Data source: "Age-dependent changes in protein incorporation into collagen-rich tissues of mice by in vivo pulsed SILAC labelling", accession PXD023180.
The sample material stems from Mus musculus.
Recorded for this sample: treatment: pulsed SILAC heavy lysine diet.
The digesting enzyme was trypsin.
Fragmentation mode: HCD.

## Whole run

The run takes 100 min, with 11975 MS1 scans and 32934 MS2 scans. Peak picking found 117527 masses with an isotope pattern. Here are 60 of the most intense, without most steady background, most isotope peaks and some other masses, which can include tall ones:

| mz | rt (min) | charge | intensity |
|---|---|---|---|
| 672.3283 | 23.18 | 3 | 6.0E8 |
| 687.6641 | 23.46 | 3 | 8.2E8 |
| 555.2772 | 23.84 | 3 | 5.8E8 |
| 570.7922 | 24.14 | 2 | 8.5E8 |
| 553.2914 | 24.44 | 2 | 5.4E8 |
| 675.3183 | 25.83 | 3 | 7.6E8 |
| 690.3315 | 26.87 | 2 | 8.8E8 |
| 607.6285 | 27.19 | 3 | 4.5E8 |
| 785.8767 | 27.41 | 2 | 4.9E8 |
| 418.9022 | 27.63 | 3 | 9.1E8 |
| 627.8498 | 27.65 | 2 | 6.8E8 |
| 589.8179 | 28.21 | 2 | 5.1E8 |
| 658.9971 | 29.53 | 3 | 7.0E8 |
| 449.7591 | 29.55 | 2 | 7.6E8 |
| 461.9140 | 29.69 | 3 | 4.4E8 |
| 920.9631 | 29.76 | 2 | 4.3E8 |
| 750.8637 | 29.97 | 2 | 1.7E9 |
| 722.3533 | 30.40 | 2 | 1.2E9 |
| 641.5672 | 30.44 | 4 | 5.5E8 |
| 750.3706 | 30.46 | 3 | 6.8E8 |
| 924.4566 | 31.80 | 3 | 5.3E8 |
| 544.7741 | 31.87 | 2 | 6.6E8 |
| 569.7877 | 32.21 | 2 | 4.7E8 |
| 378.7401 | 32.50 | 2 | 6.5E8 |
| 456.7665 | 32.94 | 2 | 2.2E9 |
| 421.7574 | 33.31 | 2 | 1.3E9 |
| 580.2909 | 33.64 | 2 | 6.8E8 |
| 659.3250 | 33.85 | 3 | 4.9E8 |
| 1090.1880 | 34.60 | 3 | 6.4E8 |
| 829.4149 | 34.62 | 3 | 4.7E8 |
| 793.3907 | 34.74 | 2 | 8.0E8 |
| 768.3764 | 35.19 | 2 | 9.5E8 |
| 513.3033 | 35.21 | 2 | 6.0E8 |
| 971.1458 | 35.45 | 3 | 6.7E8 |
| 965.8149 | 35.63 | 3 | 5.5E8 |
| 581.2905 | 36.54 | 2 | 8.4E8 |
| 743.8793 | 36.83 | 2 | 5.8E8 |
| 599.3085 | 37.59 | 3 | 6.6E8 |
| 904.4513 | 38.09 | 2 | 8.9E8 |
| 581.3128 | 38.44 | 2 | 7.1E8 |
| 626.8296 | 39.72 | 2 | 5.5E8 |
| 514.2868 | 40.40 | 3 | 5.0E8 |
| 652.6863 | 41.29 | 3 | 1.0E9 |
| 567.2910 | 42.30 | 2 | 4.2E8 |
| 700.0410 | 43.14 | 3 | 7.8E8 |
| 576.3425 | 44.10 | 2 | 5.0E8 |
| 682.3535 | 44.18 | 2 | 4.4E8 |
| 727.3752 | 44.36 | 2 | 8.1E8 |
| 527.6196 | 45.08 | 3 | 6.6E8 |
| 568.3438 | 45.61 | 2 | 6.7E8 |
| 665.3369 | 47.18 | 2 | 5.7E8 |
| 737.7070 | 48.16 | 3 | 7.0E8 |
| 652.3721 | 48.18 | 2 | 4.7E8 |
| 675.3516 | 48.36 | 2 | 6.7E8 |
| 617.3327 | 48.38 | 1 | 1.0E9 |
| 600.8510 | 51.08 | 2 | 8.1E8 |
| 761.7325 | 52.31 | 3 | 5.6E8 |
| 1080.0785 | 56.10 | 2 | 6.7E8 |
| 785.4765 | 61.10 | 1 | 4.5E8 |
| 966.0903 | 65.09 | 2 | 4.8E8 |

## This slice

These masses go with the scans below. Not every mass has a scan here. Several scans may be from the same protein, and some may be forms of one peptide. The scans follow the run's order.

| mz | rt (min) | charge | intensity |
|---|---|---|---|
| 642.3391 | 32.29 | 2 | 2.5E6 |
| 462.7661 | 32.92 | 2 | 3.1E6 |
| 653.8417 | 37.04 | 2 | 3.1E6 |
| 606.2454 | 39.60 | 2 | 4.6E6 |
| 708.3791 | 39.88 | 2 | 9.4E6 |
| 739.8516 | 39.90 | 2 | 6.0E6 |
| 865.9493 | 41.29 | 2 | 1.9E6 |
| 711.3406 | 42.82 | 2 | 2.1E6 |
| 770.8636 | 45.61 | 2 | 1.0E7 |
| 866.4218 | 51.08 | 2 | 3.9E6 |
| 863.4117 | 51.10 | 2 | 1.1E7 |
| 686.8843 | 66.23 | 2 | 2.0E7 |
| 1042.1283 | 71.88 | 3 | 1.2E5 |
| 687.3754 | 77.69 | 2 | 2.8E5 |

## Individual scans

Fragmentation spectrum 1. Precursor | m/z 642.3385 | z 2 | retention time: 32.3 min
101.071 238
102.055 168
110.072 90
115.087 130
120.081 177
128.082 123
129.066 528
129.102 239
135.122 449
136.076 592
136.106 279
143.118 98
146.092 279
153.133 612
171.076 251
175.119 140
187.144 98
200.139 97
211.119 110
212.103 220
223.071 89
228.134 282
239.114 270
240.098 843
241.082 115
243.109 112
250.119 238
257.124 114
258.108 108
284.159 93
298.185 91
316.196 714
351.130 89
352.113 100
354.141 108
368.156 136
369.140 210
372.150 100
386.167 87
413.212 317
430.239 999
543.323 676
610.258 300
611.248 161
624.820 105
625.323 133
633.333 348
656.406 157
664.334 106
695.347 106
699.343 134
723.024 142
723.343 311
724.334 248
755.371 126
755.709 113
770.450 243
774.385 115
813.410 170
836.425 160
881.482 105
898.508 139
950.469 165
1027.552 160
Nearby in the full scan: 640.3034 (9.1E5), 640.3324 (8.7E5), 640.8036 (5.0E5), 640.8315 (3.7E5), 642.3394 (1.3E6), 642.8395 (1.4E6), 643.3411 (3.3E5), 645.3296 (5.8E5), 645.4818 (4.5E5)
Suggested sequence: QQEQNIINYK[+6.0201] - 99%
From: Alpha-actinin-3 (Actn3, O88990)
Peak labels:
101.071 238 a1
102.055 168 immonium E
110.072 90 unassigned
115.087 130 unassigned
120.081 177 unassigned
128.082 123 unassigned
129.066 528 unassigned
129.102 239 unassigned
135.122 449 y1-H2O
136.076 592 immonium Y
136.106 279 y1-NH3
143.118 98 unassigned
146.092 279 unassigned
153.133 612 y1
171.076 251 unassigned
175.119 140 unassigned
187.144 98 unassigned
200.139 97 int. NI-CO
211.119 110 unassigned
212.103 220 unassigned
223.071 89 unassigned
228.134 282 int. NI
239.114 270 b2-H2O
240.098 843 b2-NH3
241.082 115 unassigned
243.109 112 int. QN
250.119 238 unassigned
257.124 114 b2
258.108 108 int. QE
284.159 93 unassigned
298.185 91 y2-H2O
316.196 714 y2
351.130 89 unassigned
352.113 100 unassigned
354.141 108 int. EQN-H2O
368.156 136 b3-H2O
369.140 210 b3-NH3
372.150 100 int. EQN
386.167 87 b3
413.212 317 y3-NH3
430.239 999 y3
543.323 676 y4
610.258 300 b5-H2O
611.248 161 b5-NH3
624.820 105 unassigned
625.323 133 unassigned
633.333 348 precursor-H2O^2+
656.406 157 y5
664.334 106 unassigned
695.347 106 unassigned
699.343 134 unassigned
723.024 142 unassigned
723.343 311 b6-H2O
724.334 248 unassigned
755.371 126 unassigned
755.709 113 unassigned
770.450 243 y6
774.385 115 unassigned
813.410 170 unassigned
836.425 160 b7-H2O
881.482 105 y7-NH3
898.508 139 y7
950.469 165 b8-H2O
1027.552 160 y8

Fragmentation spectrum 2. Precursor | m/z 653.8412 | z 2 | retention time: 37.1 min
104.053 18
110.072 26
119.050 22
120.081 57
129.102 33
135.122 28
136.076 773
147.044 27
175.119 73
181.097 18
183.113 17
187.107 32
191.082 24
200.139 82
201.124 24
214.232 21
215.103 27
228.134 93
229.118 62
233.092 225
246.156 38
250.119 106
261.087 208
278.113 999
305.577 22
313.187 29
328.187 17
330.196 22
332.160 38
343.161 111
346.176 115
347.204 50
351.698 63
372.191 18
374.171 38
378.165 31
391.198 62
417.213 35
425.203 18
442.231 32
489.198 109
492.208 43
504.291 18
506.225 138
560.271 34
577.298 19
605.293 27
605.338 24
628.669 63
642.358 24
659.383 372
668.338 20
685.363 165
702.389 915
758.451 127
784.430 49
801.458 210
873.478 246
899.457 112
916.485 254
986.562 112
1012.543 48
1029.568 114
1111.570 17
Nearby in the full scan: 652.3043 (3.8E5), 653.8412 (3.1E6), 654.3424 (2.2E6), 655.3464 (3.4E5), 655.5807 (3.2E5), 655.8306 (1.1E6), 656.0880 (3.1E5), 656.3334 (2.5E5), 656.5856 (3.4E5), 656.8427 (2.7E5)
Suggested sequence: NYITP[+15.9949]EELRR - 40%
From: Alpha-actinin-3 (Actn3, O88990), if the peptide is right
Peak labels:
104.053 18 unassigned
110.072 26 unassigned
119.050 22 unassigned
120.081 57 unassigned
129.102 33 unassigned
135.122 28 unassigned
136.076 773 immonium Y
147.044 27 unassigned
175.119 73 y1
181.097 18 unassigned
183.113 17 unassigned
187.107 32 int. TP[+15.9949]-CO
191.082 24 unassigned
200.139 82 unassigned
201.124 24 unassigned
214.232 21 unassigned
215.103 27 int. TP[+15.9949]
228.134 93 unassigned
229.118 62 unassigned
233.092 225 unassigned
246.156 38 unassigned
250.119 106 a2
261.087 208 b2-NH3
278.113 999 b2
305.577 22 unassigned
313.187 29 unassigned
328.187 17 int. ITP[+15.9949]
330.196 22 unassigned
332.160 38 unassigned
343.161 111 unassigned
346.176 115 unassigned
347.204 50 unassigned
351.698 63 y5^2+
372.191 18 unassigned
374.171 38 b3-NH3
378.165 31 unassigned
391.198 62 b3
417.213 35 unassigned
425.203 18 unassigned
442.231 32 unassigned
489.198 109 unassigned
492.208 43 unassigned
504.291 18 unassigned
506.225 138 unassigned
560.271 34 unassigned
577.298 19 a5
605.293 27 b5
605.338 24 unassigned
628.669 63 unassigned
642.358 24 unassigned
659.383 372 unassigned
668.338 20 unassigned
685.363 165 y5-NH3
702.389 915 y5
758.451 127 unassigned
784.430 49 unassigned
801.458 210 unassigned
873.478 246 unassigned
899.457 112 y7-NH3
916.485 254 y7
986.562 112 unassigned
1012.543 48 y8-NH3
1029.568 114 y8
1111.570 17 unassigned

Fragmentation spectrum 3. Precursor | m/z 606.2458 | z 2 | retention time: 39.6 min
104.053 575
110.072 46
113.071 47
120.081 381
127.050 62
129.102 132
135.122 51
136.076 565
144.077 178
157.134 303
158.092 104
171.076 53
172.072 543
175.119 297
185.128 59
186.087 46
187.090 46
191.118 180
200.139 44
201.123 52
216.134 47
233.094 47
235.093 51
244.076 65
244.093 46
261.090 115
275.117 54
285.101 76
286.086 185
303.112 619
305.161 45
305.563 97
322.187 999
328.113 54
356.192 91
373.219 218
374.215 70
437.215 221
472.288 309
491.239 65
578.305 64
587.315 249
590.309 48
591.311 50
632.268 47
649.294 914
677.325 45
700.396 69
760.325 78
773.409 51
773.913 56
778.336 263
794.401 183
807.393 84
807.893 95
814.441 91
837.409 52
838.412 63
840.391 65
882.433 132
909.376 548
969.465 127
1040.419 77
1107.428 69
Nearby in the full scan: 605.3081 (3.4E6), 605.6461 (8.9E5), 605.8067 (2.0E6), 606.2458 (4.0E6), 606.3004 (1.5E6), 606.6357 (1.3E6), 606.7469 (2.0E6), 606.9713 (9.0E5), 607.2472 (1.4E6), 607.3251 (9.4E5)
Suggested sequence: NGMMEPDDFR - 99%
From: Alpha-actinin-3 (Actn3, O88990)
Peak labels:
104.053 575 immonium M
110.072 46 unassigned
113.071 47 unassigned
120.081 381 immonium F
127.050 62 unassigned
129.102 132 unassigned
135.122 51 unassigned
136.076 565 unassigned
144.077 178 a2
157.134 303 unassigned
158.092 104 y1-NH3
171.076 53 unassigned
172.072 543 b2
175.119 297 y1
185.128 59 unassigned
186.087 46 unassigned
187.090 46 unassigned
191.118 180 unassigned
200.139 44 unassigned
201.123 52 unassigned
216.134 47 unassigned
233.094 47 int. ME-CO
235.093 51 unassigned
244.076 65 unassigned
244.093 46 unassigned
261.090 115 int. ME
275.117 54 a3
285.101 76 b3-H2O
286.086 185 b3-NH3
303.112 619 b3
305.161 45 y2-NH3
305.563 97 unassigned
322.187 999 y2
328.113 54 int. PDD
356.192 91 unassigned
373.219 218 unassigned
374.215 70 unassigned
437.215 221 y3
472.288 309 unassigned
491.239 65 unassigned
578.305 64 unassigned
587.315 249 unassigned
590.309 48 unassigned
591.311 50 unassigned
632.268 47 y5-NH3
649.294 914 y5
677.325 45 unassigned
700.396 69 unassigned
760.325 78 y6-H2O
773.409 51 unassigned
773.913 56 unassigned
778.336 263 y6
794.401 183 unassigned
807.393 84 unassigned
807.893 95 unassigned
814.441 91 unassigned
837.409 52 unassigned
838.412 63 unassigned
840.391 65 unassigned
882.433 132 unassigned
909.376 548 y7
969.465 127 unassigned
1040.419 77 y8
1107.428 69 unassigned

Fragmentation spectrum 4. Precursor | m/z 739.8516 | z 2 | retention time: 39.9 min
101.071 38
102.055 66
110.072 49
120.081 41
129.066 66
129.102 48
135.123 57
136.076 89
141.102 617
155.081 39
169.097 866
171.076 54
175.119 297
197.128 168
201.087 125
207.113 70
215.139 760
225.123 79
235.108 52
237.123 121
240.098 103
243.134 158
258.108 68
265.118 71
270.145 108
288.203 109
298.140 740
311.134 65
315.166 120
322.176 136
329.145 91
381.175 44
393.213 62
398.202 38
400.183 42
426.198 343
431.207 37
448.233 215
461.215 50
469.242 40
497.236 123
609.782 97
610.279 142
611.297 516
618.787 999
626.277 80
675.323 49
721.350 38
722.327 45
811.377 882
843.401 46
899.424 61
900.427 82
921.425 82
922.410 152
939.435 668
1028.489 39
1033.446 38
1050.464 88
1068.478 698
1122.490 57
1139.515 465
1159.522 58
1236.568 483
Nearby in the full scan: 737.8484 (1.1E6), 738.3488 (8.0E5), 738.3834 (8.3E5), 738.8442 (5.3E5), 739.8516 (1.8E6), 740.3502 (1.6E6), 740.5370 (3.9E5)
Suggested sequence: ELPAEQAEYC[+57.0215]IR - 99%
From: Alpha-actinin-3 (Actn3, O88990)
Peak labels:
101.071 38 immonium Q
102.055 66 a1
110.072 49 unassigned
120.081 41 unassigned
129.066 66 unassigned
129.102 48 unassigned
135.123 57 unassigned
136.076 89 immonium Y
141.102 617 int. PA-CO
155.081 39 unassigned
169.097 866 int. PA
171.076 54 unassigned
175.119 297 y1
197.128 168 unassigned
201.087 125 int. AE
207.113 70 unassigned
215.139 760 a2
225.123 79 b2-H2O
235.108 52 unassigned
237.123 121 unassigned
240.098 103 int. EQ-H2O
243.134 158 b2
258.108 68 int. EQ
265.118 71 unassigned
270.145 108 unassigned
288.203 109 y2
298.140 740 int. PAE
311.134 65 int. AEQ-H2O
315.166 120 unassigned
322.176 136 b3-H2O
329.145 91 int. AEQ
381.175 44 unassigned
393.213 62 b4-H2O
398.202 38 unassigned
400.183 42 int. AEQA
426.198 343 int. PAEQ
431.207 37 y3-NH3
448.233 215 y3
461.215 50 y7-H2O^2+
469.242 40 unassigned
497.236 123 int. PAEQA
609.782 97 y10-H2O^2+
610.279 142 y10-NH3^2+
611.297 516 y4
618.787 999 y10^2+
626.277 80 int. PAEQAE
675.323 49 y11^2+
721.350 38 b7-H2O
722.327 45 unassigned
811.377 882 y6
843.401 46 unassigned
899.424 61 unassigned
900.427 82 unassigned
921.425 82 y7-H2O
922.410 152 y7-NH3
939.435 668 y7
1028.489 39 unassigned
1033.446 38 unassigned
1050.464 88 y8-H2O
1068.478 698 y8
1122.490 57 y9-NH3
1139.515 465 y9
1159.522 58 unassigned
1236.568 483 y10

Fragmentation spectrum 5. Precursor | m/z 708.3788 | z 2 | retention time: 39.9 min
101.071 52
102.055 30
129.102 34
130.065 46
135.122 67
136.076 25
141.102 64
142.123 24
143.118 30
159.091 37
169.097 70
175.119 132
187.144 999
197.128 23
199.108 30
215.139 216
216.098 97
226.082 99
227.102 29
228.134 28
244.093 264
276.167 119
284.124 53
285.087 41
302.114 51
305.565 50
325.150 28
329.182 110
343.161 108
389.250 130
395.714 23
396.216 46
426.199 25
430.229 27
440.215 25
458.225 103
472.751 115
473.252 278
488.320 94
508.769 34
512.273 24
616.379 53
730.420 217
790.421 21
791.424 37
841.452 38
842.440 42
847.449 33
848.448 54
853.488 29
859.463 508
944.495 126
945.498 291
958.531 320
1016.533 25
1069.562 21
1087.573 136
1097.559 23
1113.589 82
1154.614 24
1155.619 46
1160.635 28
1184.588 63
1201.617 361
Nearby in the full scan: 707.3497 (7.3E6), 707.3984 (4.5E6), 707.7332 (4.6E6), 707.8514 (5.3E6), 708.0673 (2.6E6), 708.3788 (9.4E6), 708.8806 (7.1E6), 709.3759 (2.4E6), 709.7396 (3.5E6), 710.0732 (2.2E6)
Suggested sequence: TINEVENQVLTR - 99%
From: Alpha-actinin-3 (Actn3, O88990)
Peak labels:
101.071 52 immonium Q
102.055 30 immonium E
129.102 34 unassigned
130.065 46 unassigned
135.122 67 unassigned
136.076 25 unassigned
141.102 64 unassigned
142.123 24 unassigned
143.118 30 unassigned
159.091 37 unassigned
169.097 70 unassigned
175.119 132 y1
187.144 999 a2
197.128 23 b2-H2O
199.108 30 unassigned
215.139 216 b2
216.098 97 int. NE-CO
226.082 99 int. NE-H2O
227.102 29 unassigned
228.134 28 int. IN
244.093 264 int. NE
276.167 119 y2
284.124 53 unassigned
285.087 41 unassigned
302.114 51 unassigned
305.565 50 unassigned
325.150 28 int. NEV-H2O
329.182 110 b3
343.161 108 int. NEV
389.250 130 y3
395.714 23 unassigned
396.216 46 unassigned
426.199 25 unassigned
430.229 27 a4
440.215 25 b4-H2O
458.225 103 b4
472.751 115 unassigned
473.252 278 unassigned
488.320 94 y4
508.769 34 unassigned
512.273 24 unassigned
616.379 53 y5
730.420 217 y6
790.421 21 unassigned
791.424 37 unassigned
841.452 38 y7-H2O
842.440 42 y7-NH3
847.449 33 unassigned
848.448 54 unassigned
853.488 29 unassigned
859.463 508 y7
944.495 126 unassigned
945.498 291 unassigned
958.531 320 y8
1016.533 25 unassigned
1069.562 21 y9-H2O
1087.573 136 y9
1097.559 23 unassigned
1113.589 82 unassigned
1154.614 24 unassigned
1155.619 46 unassigned
1160.635 28 unassigned
1184.588 63 y10-NH3
1201.617 361 y10

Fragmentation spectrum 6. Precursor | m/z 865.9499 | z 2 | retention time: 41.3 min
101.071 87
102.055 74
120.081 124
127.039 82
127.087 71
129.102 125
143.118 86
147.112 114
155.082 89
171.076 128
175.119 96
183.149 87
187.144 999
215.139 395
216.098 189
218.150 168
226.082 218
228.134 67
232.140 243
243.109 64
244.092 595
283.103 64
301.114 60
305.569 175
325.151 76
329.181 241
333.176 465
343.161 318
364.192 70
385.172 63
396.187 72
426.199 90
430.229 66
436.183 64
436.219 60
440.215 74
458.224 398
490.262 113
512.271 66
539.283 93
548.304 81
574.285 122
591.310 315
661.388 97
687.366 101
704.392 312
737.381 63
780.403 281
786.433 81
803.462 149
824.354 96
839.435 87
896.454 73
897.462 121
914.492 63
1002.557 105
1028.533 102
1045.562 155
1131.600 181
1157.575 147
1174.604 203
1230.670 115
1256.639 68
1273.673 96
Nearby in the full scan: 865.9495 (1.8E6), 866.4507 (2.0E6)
Relative to scan 5, this peptide measures about 315.14 Da heavier. The peaks in common include that scan's b2, b3 and b4. Shifted by that mass: that scan's y1 to 490.262 (y4 here), y2 to 591.310 (y5 here), y3 to 704.392 (y6 here), y4 to 803.462 (y7 here), y6 to 1045.562 (y9 here).
Suggested sequence: TINEVENQVLTR[+0.9840]DAK - 90%
From: Alpha-actinin-3 (Actn3, O88990)
Peak labels:
101.071 87 immonium Q
102.055 74 immonium E
120.081 124 unassigned
127.039 82 unassigned
127.087 71 unassigned
129.102 125 y1-H2O
143.118 86 unassigned
147.112 114 y1
155.082 89 unassigned
171.076 128 unassigned
175.119 96 unassigned
183.149 87 unassigned
187.144 999 a2
215.139 395 b2
216.098 189 int. NE-CO
218.150 168 y2
226.082 218 int. NE-H2O
228.134 67 int. IN
232.140 243 unassigned
243.109 64 int. NQ
244.092 595 int. NE
283.103 64 unassigned
301.114 60 unassigned
305.569 175 unassigned
325.151 76 int. NEV-H2O
329.181 241 b3
333.176 465 y3
343.161 318 int. NEV
364.192 70 unassigned
385.172 63 unassigned
396.187 72 unassigned
426.199 90 unassigned
430.229 66 a4
436.183 64 unassigned
436.219 60 unassigned
440.215 74 b4-H2O
458.224 398 b4
490.262 113 y4
512.271 66 unassigned
539.283 93 b5-H2O
548.304 81 unassigned
574.285 122 y5-NH3
591.310 315 y5
661.388 97 unassigned
687.366 101 y6-NH3
704.392 312 y6
737.381 63 unassigned
780.403 281 unassigned
786.433 81 y7-NH3
803.462 149 y7
824.354 96 unassigned
839.435 87 unassigned
896.454 73 unassigned
897.462 121 unassigned
914.492 63 y8-NH3
1002.557 105 unassigned
1028.533 102 y9-NH3
1045.562 155 y9
1131.600 181 unassigned
1157.575 147 y10-NH3
1174.604 203 y10
1230.670 115 unassigned
1256.639 68 y11-NH3
1273.673 96 y11

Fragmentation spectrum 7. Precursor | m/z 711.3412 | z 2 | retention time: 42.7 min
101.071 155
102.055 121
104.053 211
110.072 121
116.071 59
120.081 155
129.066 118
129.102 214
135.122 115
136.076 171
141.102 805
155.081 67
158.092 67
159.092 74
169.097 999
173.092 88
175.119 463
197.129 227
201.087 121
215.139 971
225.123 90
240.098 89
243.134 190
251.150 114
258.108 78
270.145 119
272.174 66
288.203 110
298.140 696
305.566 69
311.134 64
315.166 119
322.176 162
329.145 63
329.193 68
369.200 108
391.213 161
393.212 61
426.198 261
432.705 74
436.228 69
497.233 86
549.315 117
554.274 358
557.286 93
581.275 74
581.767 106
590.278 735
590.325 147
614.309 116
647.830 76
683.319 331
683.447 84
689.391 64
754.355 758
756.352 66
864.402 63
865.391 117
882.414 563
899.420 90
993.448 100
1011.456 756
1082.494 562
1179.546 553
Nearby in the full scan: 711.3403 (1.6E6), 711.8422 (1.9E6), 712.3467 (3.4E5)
Compared with scan 4, this peptide measures about 57.02 Da lighter. Recurring here: scan 4's b2, y1 and y2. Moved by the same mass: that scan's y3 to 391.213, y4 to 554.274, y6 to 754.355, y7 to 882.414, y8 to 1011.456.
Suggested sequence: ELPAEQAEYCIR - 99%
From: Alpha-actinin-3 (Actn3, O88990)
Peak labels:
101.071 155 immonium Q
102.055 121 a1
104.053 211 unassigned
110.072 121 unassigned
116.071 59 unassigned
120.081 155 unassigned
129.066 118 unassigned
129.102 214 unassigned
135.122 115 unassigned
136.076 171 immonium Y
141.102 805 int. PA-CO
155.081 67 unassigned
158.092 67 y1-NH3
159.092 74 unassigned
169.097 999 int. PA
173.092 88 int. AE-CO
175.119 463 y1
197.129 227 unassigned
201.087 121 int. AE
215.139 971 a2
225.123 90 b2-H2O
240.098 89 int. EQ-H2O
243.134 190 b2
251.150 114 unassigned
258.108 78 int. EQ
270.145 119 unassigned
272.174 66 unassigned
288.203 110 y2
298.140 696 int. PAE
305.566 69 unassigned
311.134 64 int. AEQ-H2O
315.166 119 unassigned
322.176 162 b3-H2O
329.145 63 int. AEQ
329.193 68 unassigned
369.200 108 unassigned
391.213 161 y3
393.212 61 b4-H2O
426.198 261 int. PAEQ
432.705 74 y7-H2O^2+
436.228 69 unassigned
497.233 86 int. PAEQA
549.315 117 unassigned
554.274 358 y4
557.286 93 unassigned
581.275 74 y10-H2O^2+
581.767 106 y10-NH3^2+
590.278 735 y10^2+
590.325 147 unassigned
614.309 116 unassigned
647.830 76 unassigned
683.319 331 y5
683.447 84 unassigned
689.391 64 unassigned
754.355 758 y6
756.352 66 unassigned
864.402 63 y7-H2O
865.391 117 y7-NH3
882.414 563 y7
899.420 90 unassigned
993.448 100 y8-H2O
1011.456 756 y8
1082.494 562 y9
1179.546 553 y10

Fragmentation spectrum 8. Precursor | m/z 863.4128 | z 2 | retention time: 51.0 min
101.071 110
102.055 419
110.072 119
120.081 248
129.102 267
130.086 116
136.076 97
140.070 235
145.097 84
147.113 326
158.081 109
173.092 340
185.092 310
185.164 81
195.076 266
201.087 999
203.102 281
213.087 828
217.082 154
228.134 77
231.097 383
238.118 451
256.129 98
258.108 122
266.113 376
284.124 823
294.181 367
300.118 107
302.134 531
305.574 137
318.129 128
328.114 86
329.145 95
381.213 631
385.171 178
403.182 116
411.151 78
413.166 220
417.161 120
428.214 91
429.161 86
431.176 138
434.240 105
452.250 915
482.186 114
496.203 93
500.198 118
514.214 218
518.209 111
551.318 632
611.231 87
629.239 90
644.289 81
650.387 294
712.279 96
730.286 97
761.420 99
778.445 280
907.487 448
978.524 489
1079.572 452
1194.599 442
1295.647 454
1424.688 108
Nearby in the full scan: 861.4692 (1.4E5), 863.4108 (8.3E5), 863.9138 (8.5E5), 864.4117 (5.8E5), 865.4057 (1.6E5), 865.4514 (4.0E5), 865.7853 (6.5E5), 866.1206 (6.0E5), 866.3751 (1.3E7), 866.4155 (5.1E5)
Suggested sequence: ETAETDTAEQVVASFK - 99%
From: Alpha-actinin-3 (Actn3, O88990)
Peak labels:
101.071 110 immonium Q
102.055 419 a1
110.072 119 unassigned
120.081 248 immonium F
129.102 267 y1-H2O
130.086 116 y1-NH3
136.076 97 unassigned
140.070 235 unassigned
145.097 84 int. TA-CO
147.113 326 y1
158.081 109 unassigned
173.092 340 int. TA
185.092 310 unassigned
185.164 81 unassigned
195.076 266 unassigned
201.087 999 int. AE
203.102 281 a2
213.087 828 b2-H2O
217.082 154 int. TD
228.134 77 int. QV
231.097 383 b2
238.118 451 unassigned
256.129 98 unassigned
258.108 122 int. EQ
266.113 376 unassigned
284.124 823 b3-H2O
294.181 367 y2
300.118 107 int. TDT-H2O
302.134 531 b3
305.574 137 unassigned
318.129 128 int. TDT
328.114 86 unassigned
329.145 95 int. AEQ
381.213 631 y3
385.171 178 unassigned
403.182 116 a4
411.151 78 unassigned
413.166 220 b4-H2O
417.161 120 int. AETD
428.214 91 int. AEQV
429.161 86 unassigned
431.176 138 b4
434.240 105 y4-H2O
452.250 915 y4
482.186 114 unassigned
496.203 93 unassigned
500.198 118 unassigned
514.214 218 b5-H2O
518.209 111 unassigned
551.318 632 y5
611.231 87 unassigned
629.239 90 b6-H2O
644.289 81 unassigned
650.387 294 y6
712.279 96 unassigned
730.286 97 b7-H2O
761.420 99 y7-NH3
778.445 280 y7
907.487 448 y8
978.524 489 y9
1079.572 452 y10
1194.599 442 y11
1295.647 454 y12
1424.688 108 y13

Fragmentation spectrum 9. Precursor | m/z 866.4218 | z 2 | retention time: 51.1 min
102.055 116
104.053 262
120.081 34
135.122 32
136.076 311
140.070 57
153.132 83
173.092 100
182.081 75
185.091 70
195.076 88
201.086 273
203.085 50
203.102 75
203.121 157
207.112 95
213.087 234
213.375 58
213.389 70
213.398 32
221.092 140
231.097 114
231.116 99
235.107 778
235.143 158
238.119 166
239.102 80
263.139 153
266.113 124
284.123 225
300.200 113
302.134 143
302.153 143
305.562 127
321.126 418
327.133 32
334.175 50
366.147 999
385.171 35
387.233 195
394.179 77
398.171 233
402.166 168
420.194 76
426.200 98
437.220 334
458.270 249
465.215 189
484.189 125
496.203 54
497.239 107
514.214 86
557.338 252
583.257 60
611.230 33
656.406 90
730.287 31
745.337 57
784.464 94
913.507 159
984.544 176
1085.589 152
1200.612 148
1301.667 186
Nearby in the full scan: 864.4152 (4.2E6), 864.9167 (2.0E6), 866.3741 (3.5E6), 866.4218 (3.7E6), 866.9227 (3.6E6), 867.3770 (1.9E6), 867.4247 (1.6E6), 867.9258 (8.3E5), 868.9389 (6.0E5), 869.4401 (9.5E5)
Compared with scan 8, the neutral mass is about 6.02 Da heavier. Shared peaks include that scan's b2 and b3. Moved by the same mass: scan 8's y1 to 153.132, y2 to 300.200, y3 to 387.233, y4 to 458.270, y5 to 557.338.
Suggested sequence: ETAETDTAEQVVASFK[+6.0201] - 99%
From: Alpha-actinin-3 (Actn3, O88990)
Peak labels:
102.055 116 a1
104.053 262 unassigned
120.081 34 immonium F
135.122 32 y1-H2O
136.076 311 unassigned
140.070 57 unassigned
153.132 83 y1
173.092 100 unassigned
182.081 75 unassigned
185.091 70 unassigned
195.076 88 unassigned
201.086 273 unassigned
203.085 50 unassigned
203.102 75 a2
203.121 157 unassigned
207.112 95 unassigned
213.087 234 b2-H2O
213.375 58 unassigned
213.389 70 unassigned
213.398 32 unassigned
221.092 140 unassigned
231.097 114 b2
231.116 99 unassigned
235.107 778 unassigned
235.143 158 unassigned
238.119 166 unassigned
239.102 80 unassigned
263.139 153 unassigned
266.113 124 unassigned
284.123 225 b3-H2O
300.200 113 y2
302.134 143 b3
302.153 143 unassigned
305.562 127 unassigned
321.126 418 unassigned
327.133 32 unassigned
334.175 50 unassigned
366.147 999 unassigned
385.171 35 unassigned
387.233 195 y3
394.179 77 unassigned
398.171 233 unassigned
402.166 168 unassigned
420.194 76 unassigned
426.200 98 unassigned
437.220 334 unassigned
458.270 249 y4
465.215 189 unassigned
484.189 125 unassigned
496.203 54 unassigned
497.239 107 unassigned
514.214 86 b5-H2O
557.338 252 y5
583.257 60 unassigned
611.230 33 unassigned
656.406 90 y6
730.287 31 b7-H2O
745.337 57 unassigned
784.464 94 y7
913.507 159 y8
984.544 176 y9
1085.589 152 y10
1200.612 148 y11
1301.667 186 y12

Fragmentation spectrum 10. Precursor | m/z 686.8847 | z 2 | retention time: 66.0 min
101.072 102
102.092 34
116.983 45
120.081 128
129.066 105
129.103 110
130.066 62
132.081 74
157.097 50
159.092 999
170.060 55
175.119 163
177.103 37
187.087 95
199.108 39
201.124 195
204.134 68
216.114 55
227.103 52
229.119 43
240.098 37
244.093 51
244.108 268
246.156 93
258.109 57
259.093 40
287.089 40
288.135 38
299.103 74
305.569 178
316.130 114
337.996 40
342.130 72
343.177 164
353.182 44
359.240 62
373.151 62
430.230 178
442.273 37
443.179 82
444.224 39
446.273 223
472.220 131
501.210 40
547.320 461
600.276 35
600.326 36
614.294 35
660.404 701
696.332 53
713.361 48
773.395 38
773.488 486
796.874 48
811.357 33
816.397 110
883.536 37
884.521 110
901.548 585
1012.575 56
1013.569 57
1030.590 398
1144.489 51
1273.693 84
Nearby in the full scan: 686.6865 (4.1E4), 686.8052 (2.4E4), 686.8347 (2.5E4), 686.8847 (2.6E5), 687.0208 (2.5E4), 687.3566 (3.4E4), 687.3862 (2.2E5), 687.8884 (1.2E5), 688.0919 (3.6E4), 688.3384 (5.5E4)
Suggested sequence: VGWEQLLTSIAR - 99%
From: Alpha-actinin-3 (Actn3, O88990)
Peak labels:
101.072 102 immonium Q
102.092 34 unassigned
116.983 45 unassigned
120.081 128 unassigned
129.066 105 unassigned
129.103 110 a2
130.066 62 unassigned
132.081 74 unassigned
157.097 50 b2
159.092 999 immonium W
170.060 55 unassigned
175.119 163 y1
177.103 37 unassigned
187.087 95 unassigned
199.108 39 unassigned
201.124 195 int. SI
204.134 68 unassigned
216.114 55 int. GW-CO
227.103 52 unassigned
229.119 43 unassigned
240.098 37 int. EQ-H2O
244.093 51 unassigned
244.108 268 int. GW
246.156 93 y2
258.109 57 int. EQ
259.093 40 unassigned
287.089 40 unassigned
288.135 38 int. WE-CO
299.103 74 unassigned
305.569 178 unassigned
316.130 114 int. WE
337.996 40 unassigned
342.130 72 unassigned
343.177 164 b3
353.182 44 unassigned
359.240 62 y3
373.151 62 int. GWE
430.230 178 unassigned
442.273 37 y8-H2O^2+
443.179 82 unassigned
444.224 39 a4
446.273 223 y4
472.220 131 b4
501.210 40 int. GWEQ
547.320 461 y5
600.276 35 b5
600.326 36 y10-NH3^2+
614.294 35 unassigned
660.404 701 y6
696.332 53 b6-NH3
713.361 48 b6
773.395 38 unassigned
773.488 486 y7
796.874 48 unassigned
811.357 33 unassigned
816.397 110 unassigned
883.536 37 y8-H2O
884.521 110 y8-NH3
901.548 585 y8
1012.575 56 y9-H2O
1013.569 57 y9-NH3
1030.590 398 y9
1144.489 51 unassigned
1273.693 84 y11

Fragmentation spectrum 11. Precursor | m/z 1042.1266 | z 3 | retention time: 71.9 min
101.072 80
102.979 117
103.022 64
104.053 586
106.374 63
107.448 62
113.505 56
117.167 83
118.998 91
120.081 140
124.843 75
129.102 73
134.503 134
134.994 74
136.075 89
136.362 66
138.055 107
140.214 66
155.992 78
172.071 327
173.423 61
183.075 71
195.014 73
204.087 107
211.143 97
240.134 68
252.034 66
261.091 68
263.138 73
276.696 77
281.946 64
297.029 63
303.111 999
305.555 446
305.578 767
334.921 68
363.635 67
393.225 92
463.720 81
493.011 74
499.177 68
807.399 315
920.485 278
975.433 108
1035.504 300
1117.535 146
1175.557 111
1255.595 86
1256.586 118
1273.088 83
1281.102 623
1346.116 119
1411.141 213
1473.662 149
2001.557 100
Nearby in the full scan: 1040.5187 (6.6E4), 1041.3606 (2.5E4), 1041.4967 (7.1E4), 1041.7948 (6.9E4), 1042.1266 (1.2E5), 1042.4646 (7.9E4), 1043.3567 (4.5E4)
Suggested sequence: NGMMEPDDFRAC[+57.0215]LISMGYDLGEVEFAR via the M+1 peak - 90%
From: Alpha-actinin-3 (Actn3, O88990)
Peak labels:
101.072 80 unassigned
102.979 117 unassigned
103.022 64 unassigned
104.053 586 immonium M
106.374 63 unassigned
107.448 62 unassigned
113.505 56 unassigned
117.167 83 unassigned
118.998 91 unassigned
120.081 140 immonium F
124.843 75 unassigned
129.102 73 unassigned
134.503 134 unassigned
134.994 74 unassigned
136.075 89 immonium Y
136.362 66 unassigned
138.055 107 unassigned
140.214 66 unassigned
155.992 78 unassigned
172.071 327 b2
173.423 61 unassigned
183.075 71 unassigned
195.014 73 unassigned
204.087 107 unassigned
211.143 97 unassigned
240.134 68 unassigned
252.034 66 unassigned
261.091 68 int. ME
263.138 73 unassigned
276.696 77 unassigned
281.946 64 unassigned
297.029 63 unassigned
303.111 999 b3
305.555 446 unassigned
305.578 767 unassigned
334.921 68 unassigned
363.635 67 unassigned
393.225 92 y3
463.720 81 unassigned
493.011 74 unassigned
499.177 68 unassigned
807.399 315 y7
920.485 278 y8
975.433 108 unassigned
1035.504 300 y9
1117.535 146 y19^2+
1175.557 111 unassigned
1255.595 86 y11
1256.586 118 unassigned
1273.088 83 unassigned
1281.102 623 y22^2+
1346.116 119 unassigned
1411.141 213 y24^2+
1473.662 149 y13
2001.557 100 unassigned

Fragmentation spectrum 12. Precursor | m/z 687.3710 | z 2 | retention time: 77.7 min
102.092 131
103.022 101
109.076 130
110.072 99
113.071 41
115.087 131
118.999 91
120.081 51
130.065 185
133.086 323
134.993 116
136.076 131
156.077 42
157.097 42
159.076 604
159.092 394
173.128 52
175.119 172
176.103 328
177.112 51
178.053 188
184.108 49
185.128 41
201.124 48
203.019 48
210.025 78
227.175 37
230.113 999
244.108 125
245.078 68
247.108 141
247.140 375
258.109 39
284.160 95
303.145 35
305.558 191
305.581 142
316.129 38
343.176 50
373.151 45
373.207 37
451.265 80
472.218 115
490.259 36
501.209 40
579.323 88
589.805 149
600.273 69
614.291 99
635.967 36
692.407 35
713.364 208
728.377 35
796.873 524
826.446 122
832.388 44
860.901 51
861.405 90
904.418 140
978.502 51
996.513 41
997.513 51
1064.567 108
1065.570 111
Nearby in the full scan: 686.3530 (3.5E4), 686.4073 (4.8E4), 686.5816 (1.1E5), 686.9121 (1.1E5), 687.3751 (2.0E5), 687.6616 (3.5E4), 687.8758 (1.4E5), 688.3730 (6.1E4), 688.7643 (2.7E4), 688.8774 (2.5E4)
Compared with scan 10, the neutral mass is about 0.97 Da heavier. Shared peaks include scan 10's b2, b3, b4, b5 and b6.
Suggested sequence: VGWEQLLTSIAR[+0.9840] - 90%
From: Alpha-actinin-3 (Actn3, O88990)
Peak labels:
102.092 131 unassigned
103.022 101 unassigned
109.076 130 unassigned
110.072 99 unassigned
113.071 41 unassigned
115.087 131 unassigned
118.999 91 unassigned
120.081 51 unassigned
130.065 185 unassigned
133.086 323 unassigned
134.993 116 unassigned
136.076 131 unassigned
156.077 42 unassigned
157.097 42 b2
159.076 604 y1-NH3
159.092 394 immonium W
173.128 52 int. SI-CO
175.119 172 unassigned
176.103 328 y1
177.112 51 unassigned
178.053 188 unassigned
184.108 49 unassigned
185.128 41 int. IA
201.124 48 int. SI
203.019 48 unassigned
210.025 78 unassigned
227.175 37 int. LL
230.113 999 y2-NH3
244.108 125 int. GW
245.078 68 unassigned
247.108 141 unassigned
247.140 375 y2
258.109 39 int. EQ
284.160 95 unassigned
303.145 35 unassigned
305.558 191 unassigned
305.581 142 unassigned
316.129 38 int. WE
343.176 50 b3
373.151 45 int. GWE
373.207 37 int. TSIA
451.265 80 unassigned
472.218 115 b4
490.259 36 unassigned
501.209 40 int. GWEQ
579.323 88 unassigned
589.805 149 unassigned
600.273 69 b5
614.291 99 unassigned
635.967 36 unassigned
692.407 35 unassigned
713.364 208 b6
728.377 35 unassigned
796.873 524 unassigned
826.446 122 b7
832.388 44 unassigned
860.901 51 unassigned
861.405 90 unassigned
904.418 140 unassigned
978.502 51 unassigned
996.513 41 b9-H2O
997.513 51 b9-H2O isotope
1064.567 108 unassigned
1065.570 111 unassigned

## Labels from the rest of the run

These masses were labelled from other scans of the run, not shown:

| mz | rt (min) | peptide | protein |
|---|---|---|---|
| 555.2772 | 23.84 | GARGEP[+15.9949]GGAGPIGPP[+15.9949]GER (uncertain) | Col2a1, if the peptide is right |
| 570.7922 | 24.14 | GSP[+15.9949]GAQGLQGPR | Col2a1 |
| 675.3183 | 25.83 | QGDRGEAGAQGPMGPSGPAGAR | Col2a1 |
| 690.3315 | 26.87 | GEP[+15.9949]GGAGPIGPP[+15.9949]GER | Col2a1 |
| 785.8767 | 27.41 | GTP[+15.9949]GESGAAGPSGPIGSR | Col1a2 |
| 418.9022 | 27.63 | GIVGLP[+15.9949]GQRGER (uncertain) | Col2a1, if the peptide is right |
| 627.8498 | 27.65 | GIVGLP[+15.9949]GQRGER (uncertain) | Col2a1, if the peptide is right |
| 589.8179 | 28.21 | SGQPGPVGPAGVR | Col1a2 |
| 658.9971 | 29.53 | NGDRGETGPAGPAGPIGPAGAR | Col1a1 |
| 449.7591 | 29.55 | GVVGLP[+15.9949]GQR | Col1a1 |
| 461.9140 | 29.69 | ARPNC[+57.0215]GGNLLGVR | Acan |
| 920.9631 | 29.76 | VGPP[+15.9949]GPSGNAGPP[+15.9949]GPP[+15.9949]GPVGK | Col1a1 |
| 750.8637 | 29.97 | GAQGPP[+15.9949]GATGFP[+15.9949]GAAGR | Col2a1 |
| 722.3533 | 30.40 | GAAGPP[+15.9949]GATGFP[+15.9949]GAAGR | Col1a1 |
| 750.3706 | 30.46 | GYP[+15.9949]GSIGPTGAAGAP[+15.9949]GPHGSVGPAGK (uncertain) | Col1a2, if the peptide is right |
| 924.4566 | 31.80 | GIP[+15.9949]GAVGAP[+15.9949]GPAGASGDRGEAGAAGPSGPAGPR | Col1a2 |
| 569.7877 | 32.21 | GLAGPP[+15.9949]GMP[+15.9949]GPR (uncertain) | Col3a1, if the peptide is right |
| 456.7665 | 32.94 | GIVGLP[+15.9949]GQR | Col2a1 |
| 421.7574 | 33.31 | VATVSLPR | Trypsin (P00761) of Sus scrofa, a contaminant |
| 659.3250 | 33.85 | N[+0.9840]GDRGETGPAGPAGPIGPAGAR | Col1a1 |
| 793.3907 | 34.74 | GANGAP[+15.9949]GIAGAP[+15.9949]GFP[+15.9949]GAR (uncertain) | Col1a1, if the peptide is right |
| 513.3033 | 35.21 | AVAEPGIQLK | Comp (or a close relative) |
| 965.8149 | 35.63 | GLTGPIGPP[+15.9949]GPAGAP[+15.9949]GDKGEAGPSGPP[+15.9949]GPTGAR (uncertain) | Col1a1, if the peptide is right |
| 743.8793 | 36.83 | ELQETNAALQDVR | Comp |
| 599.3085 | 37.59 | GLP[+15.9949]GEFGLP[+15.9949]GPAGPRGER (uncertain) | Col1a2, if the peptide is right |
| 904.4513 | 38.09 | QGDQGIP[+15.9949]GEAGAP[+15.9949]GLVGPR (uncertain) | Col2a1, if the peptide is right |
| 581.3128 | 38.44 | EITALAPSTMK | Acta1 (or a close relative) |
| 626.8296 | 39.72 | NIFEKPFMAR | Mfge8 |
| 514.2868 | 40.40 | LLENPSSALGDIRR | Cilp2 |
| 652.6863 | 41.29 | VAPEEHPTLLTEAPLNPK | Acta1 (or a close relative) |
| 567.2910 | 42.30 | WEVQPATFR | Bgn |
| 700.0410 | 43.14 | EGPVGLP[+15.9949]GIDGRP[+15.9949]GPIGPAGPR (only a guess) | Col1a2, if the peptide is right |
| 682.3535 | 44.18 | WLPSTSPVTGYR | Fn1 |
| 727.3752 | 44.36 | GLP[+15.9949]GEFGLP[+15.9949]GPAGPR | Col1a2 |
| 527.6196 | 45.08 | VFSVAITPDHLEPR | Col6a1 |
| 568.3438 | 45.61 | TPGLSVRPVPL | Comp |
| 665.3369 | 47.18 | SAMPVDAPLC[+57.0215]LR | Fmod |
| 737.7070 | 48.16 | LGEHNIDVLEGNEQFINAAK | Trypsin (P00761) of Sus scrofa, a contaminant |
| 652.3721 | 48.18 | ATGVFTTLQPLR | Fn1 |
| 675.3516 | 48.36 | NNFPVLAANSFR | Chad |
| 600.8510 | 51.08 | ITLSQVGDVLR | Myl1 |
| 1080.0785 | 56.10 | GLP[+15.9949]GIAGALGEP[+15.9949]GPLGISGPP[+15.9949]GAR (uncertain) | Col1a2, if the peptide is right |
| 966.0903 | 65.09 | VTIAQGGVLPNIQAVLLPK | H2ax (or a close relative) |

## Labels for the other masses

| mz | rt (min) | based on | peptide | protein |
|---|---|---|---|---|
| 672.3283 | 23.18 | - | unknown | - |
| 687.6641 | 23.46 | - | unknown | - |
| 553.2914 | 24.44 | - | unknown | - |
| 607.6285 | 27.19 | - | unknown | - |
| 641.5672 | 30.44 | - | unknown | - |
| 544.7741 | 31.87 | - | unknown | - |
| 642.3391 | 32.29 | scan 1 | QQEQNIINYK[+6.0201] | Actn3 |
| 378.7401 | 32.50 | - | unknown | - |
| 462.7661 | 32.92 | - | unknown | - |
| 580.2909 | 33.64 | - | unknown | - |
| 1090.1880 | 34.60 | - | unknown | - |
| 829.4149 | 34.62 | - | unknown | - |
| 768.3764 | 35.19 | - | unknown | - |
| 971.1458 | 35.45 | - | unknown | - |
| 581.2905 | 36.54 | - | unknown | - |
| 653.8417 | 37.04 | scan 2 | NYITP[+15.9949]EELRR (only a guess) | Actn3, if the peptide is right |
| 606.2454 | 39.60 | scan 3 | NGMMEPDDFR | Actn3 |
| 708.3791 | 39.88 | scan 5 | TINEVENQVLTR | Actn3 |
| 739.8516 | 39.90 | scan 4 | ELPAEQAEYC[+57.0215]IR | Actn3 |
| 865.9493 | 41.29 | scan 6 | TINEVENQVLTR[+0.9840]DAK | Actn3 |
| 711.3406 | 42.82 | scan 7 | ELPAEQAEYCIR | Actn3 |
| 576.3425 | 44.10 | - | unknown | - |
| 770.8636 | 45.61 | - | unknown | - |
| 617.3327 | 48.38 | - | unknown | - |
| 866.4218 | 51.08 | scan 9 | ETAETDTAEQVVASFK[+6.0201] | Actn3 |
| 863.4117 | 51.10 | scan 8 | ETAETDTAEQVVASFK | Actn3 |
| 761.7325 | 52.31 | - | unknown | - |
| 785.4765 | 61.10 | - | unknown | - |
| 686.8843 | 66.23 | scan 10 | VGWEQLLTSIAR | Actn3 |
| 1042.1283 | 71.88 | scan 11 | NGMMEPDDFRAC[+57.0215]LISMGYDLGEVEFAR via the M+1 peak | Actn3 |
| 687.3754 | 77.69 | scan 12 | VGWEQLLTSIAR[+0.9840] | Actn3 |

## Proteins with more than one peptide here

- Scans 1, 3, 4, 5, 6, 7, 8, 9, 10, 11 and 12: 8 peptides of Alpha-actinin-3 (Actn3, O88990). These scans cover residues 686-695, 728-754, 776-802, 827-842 and 859-870 of its 900 residues. Scan 2 may belong here too.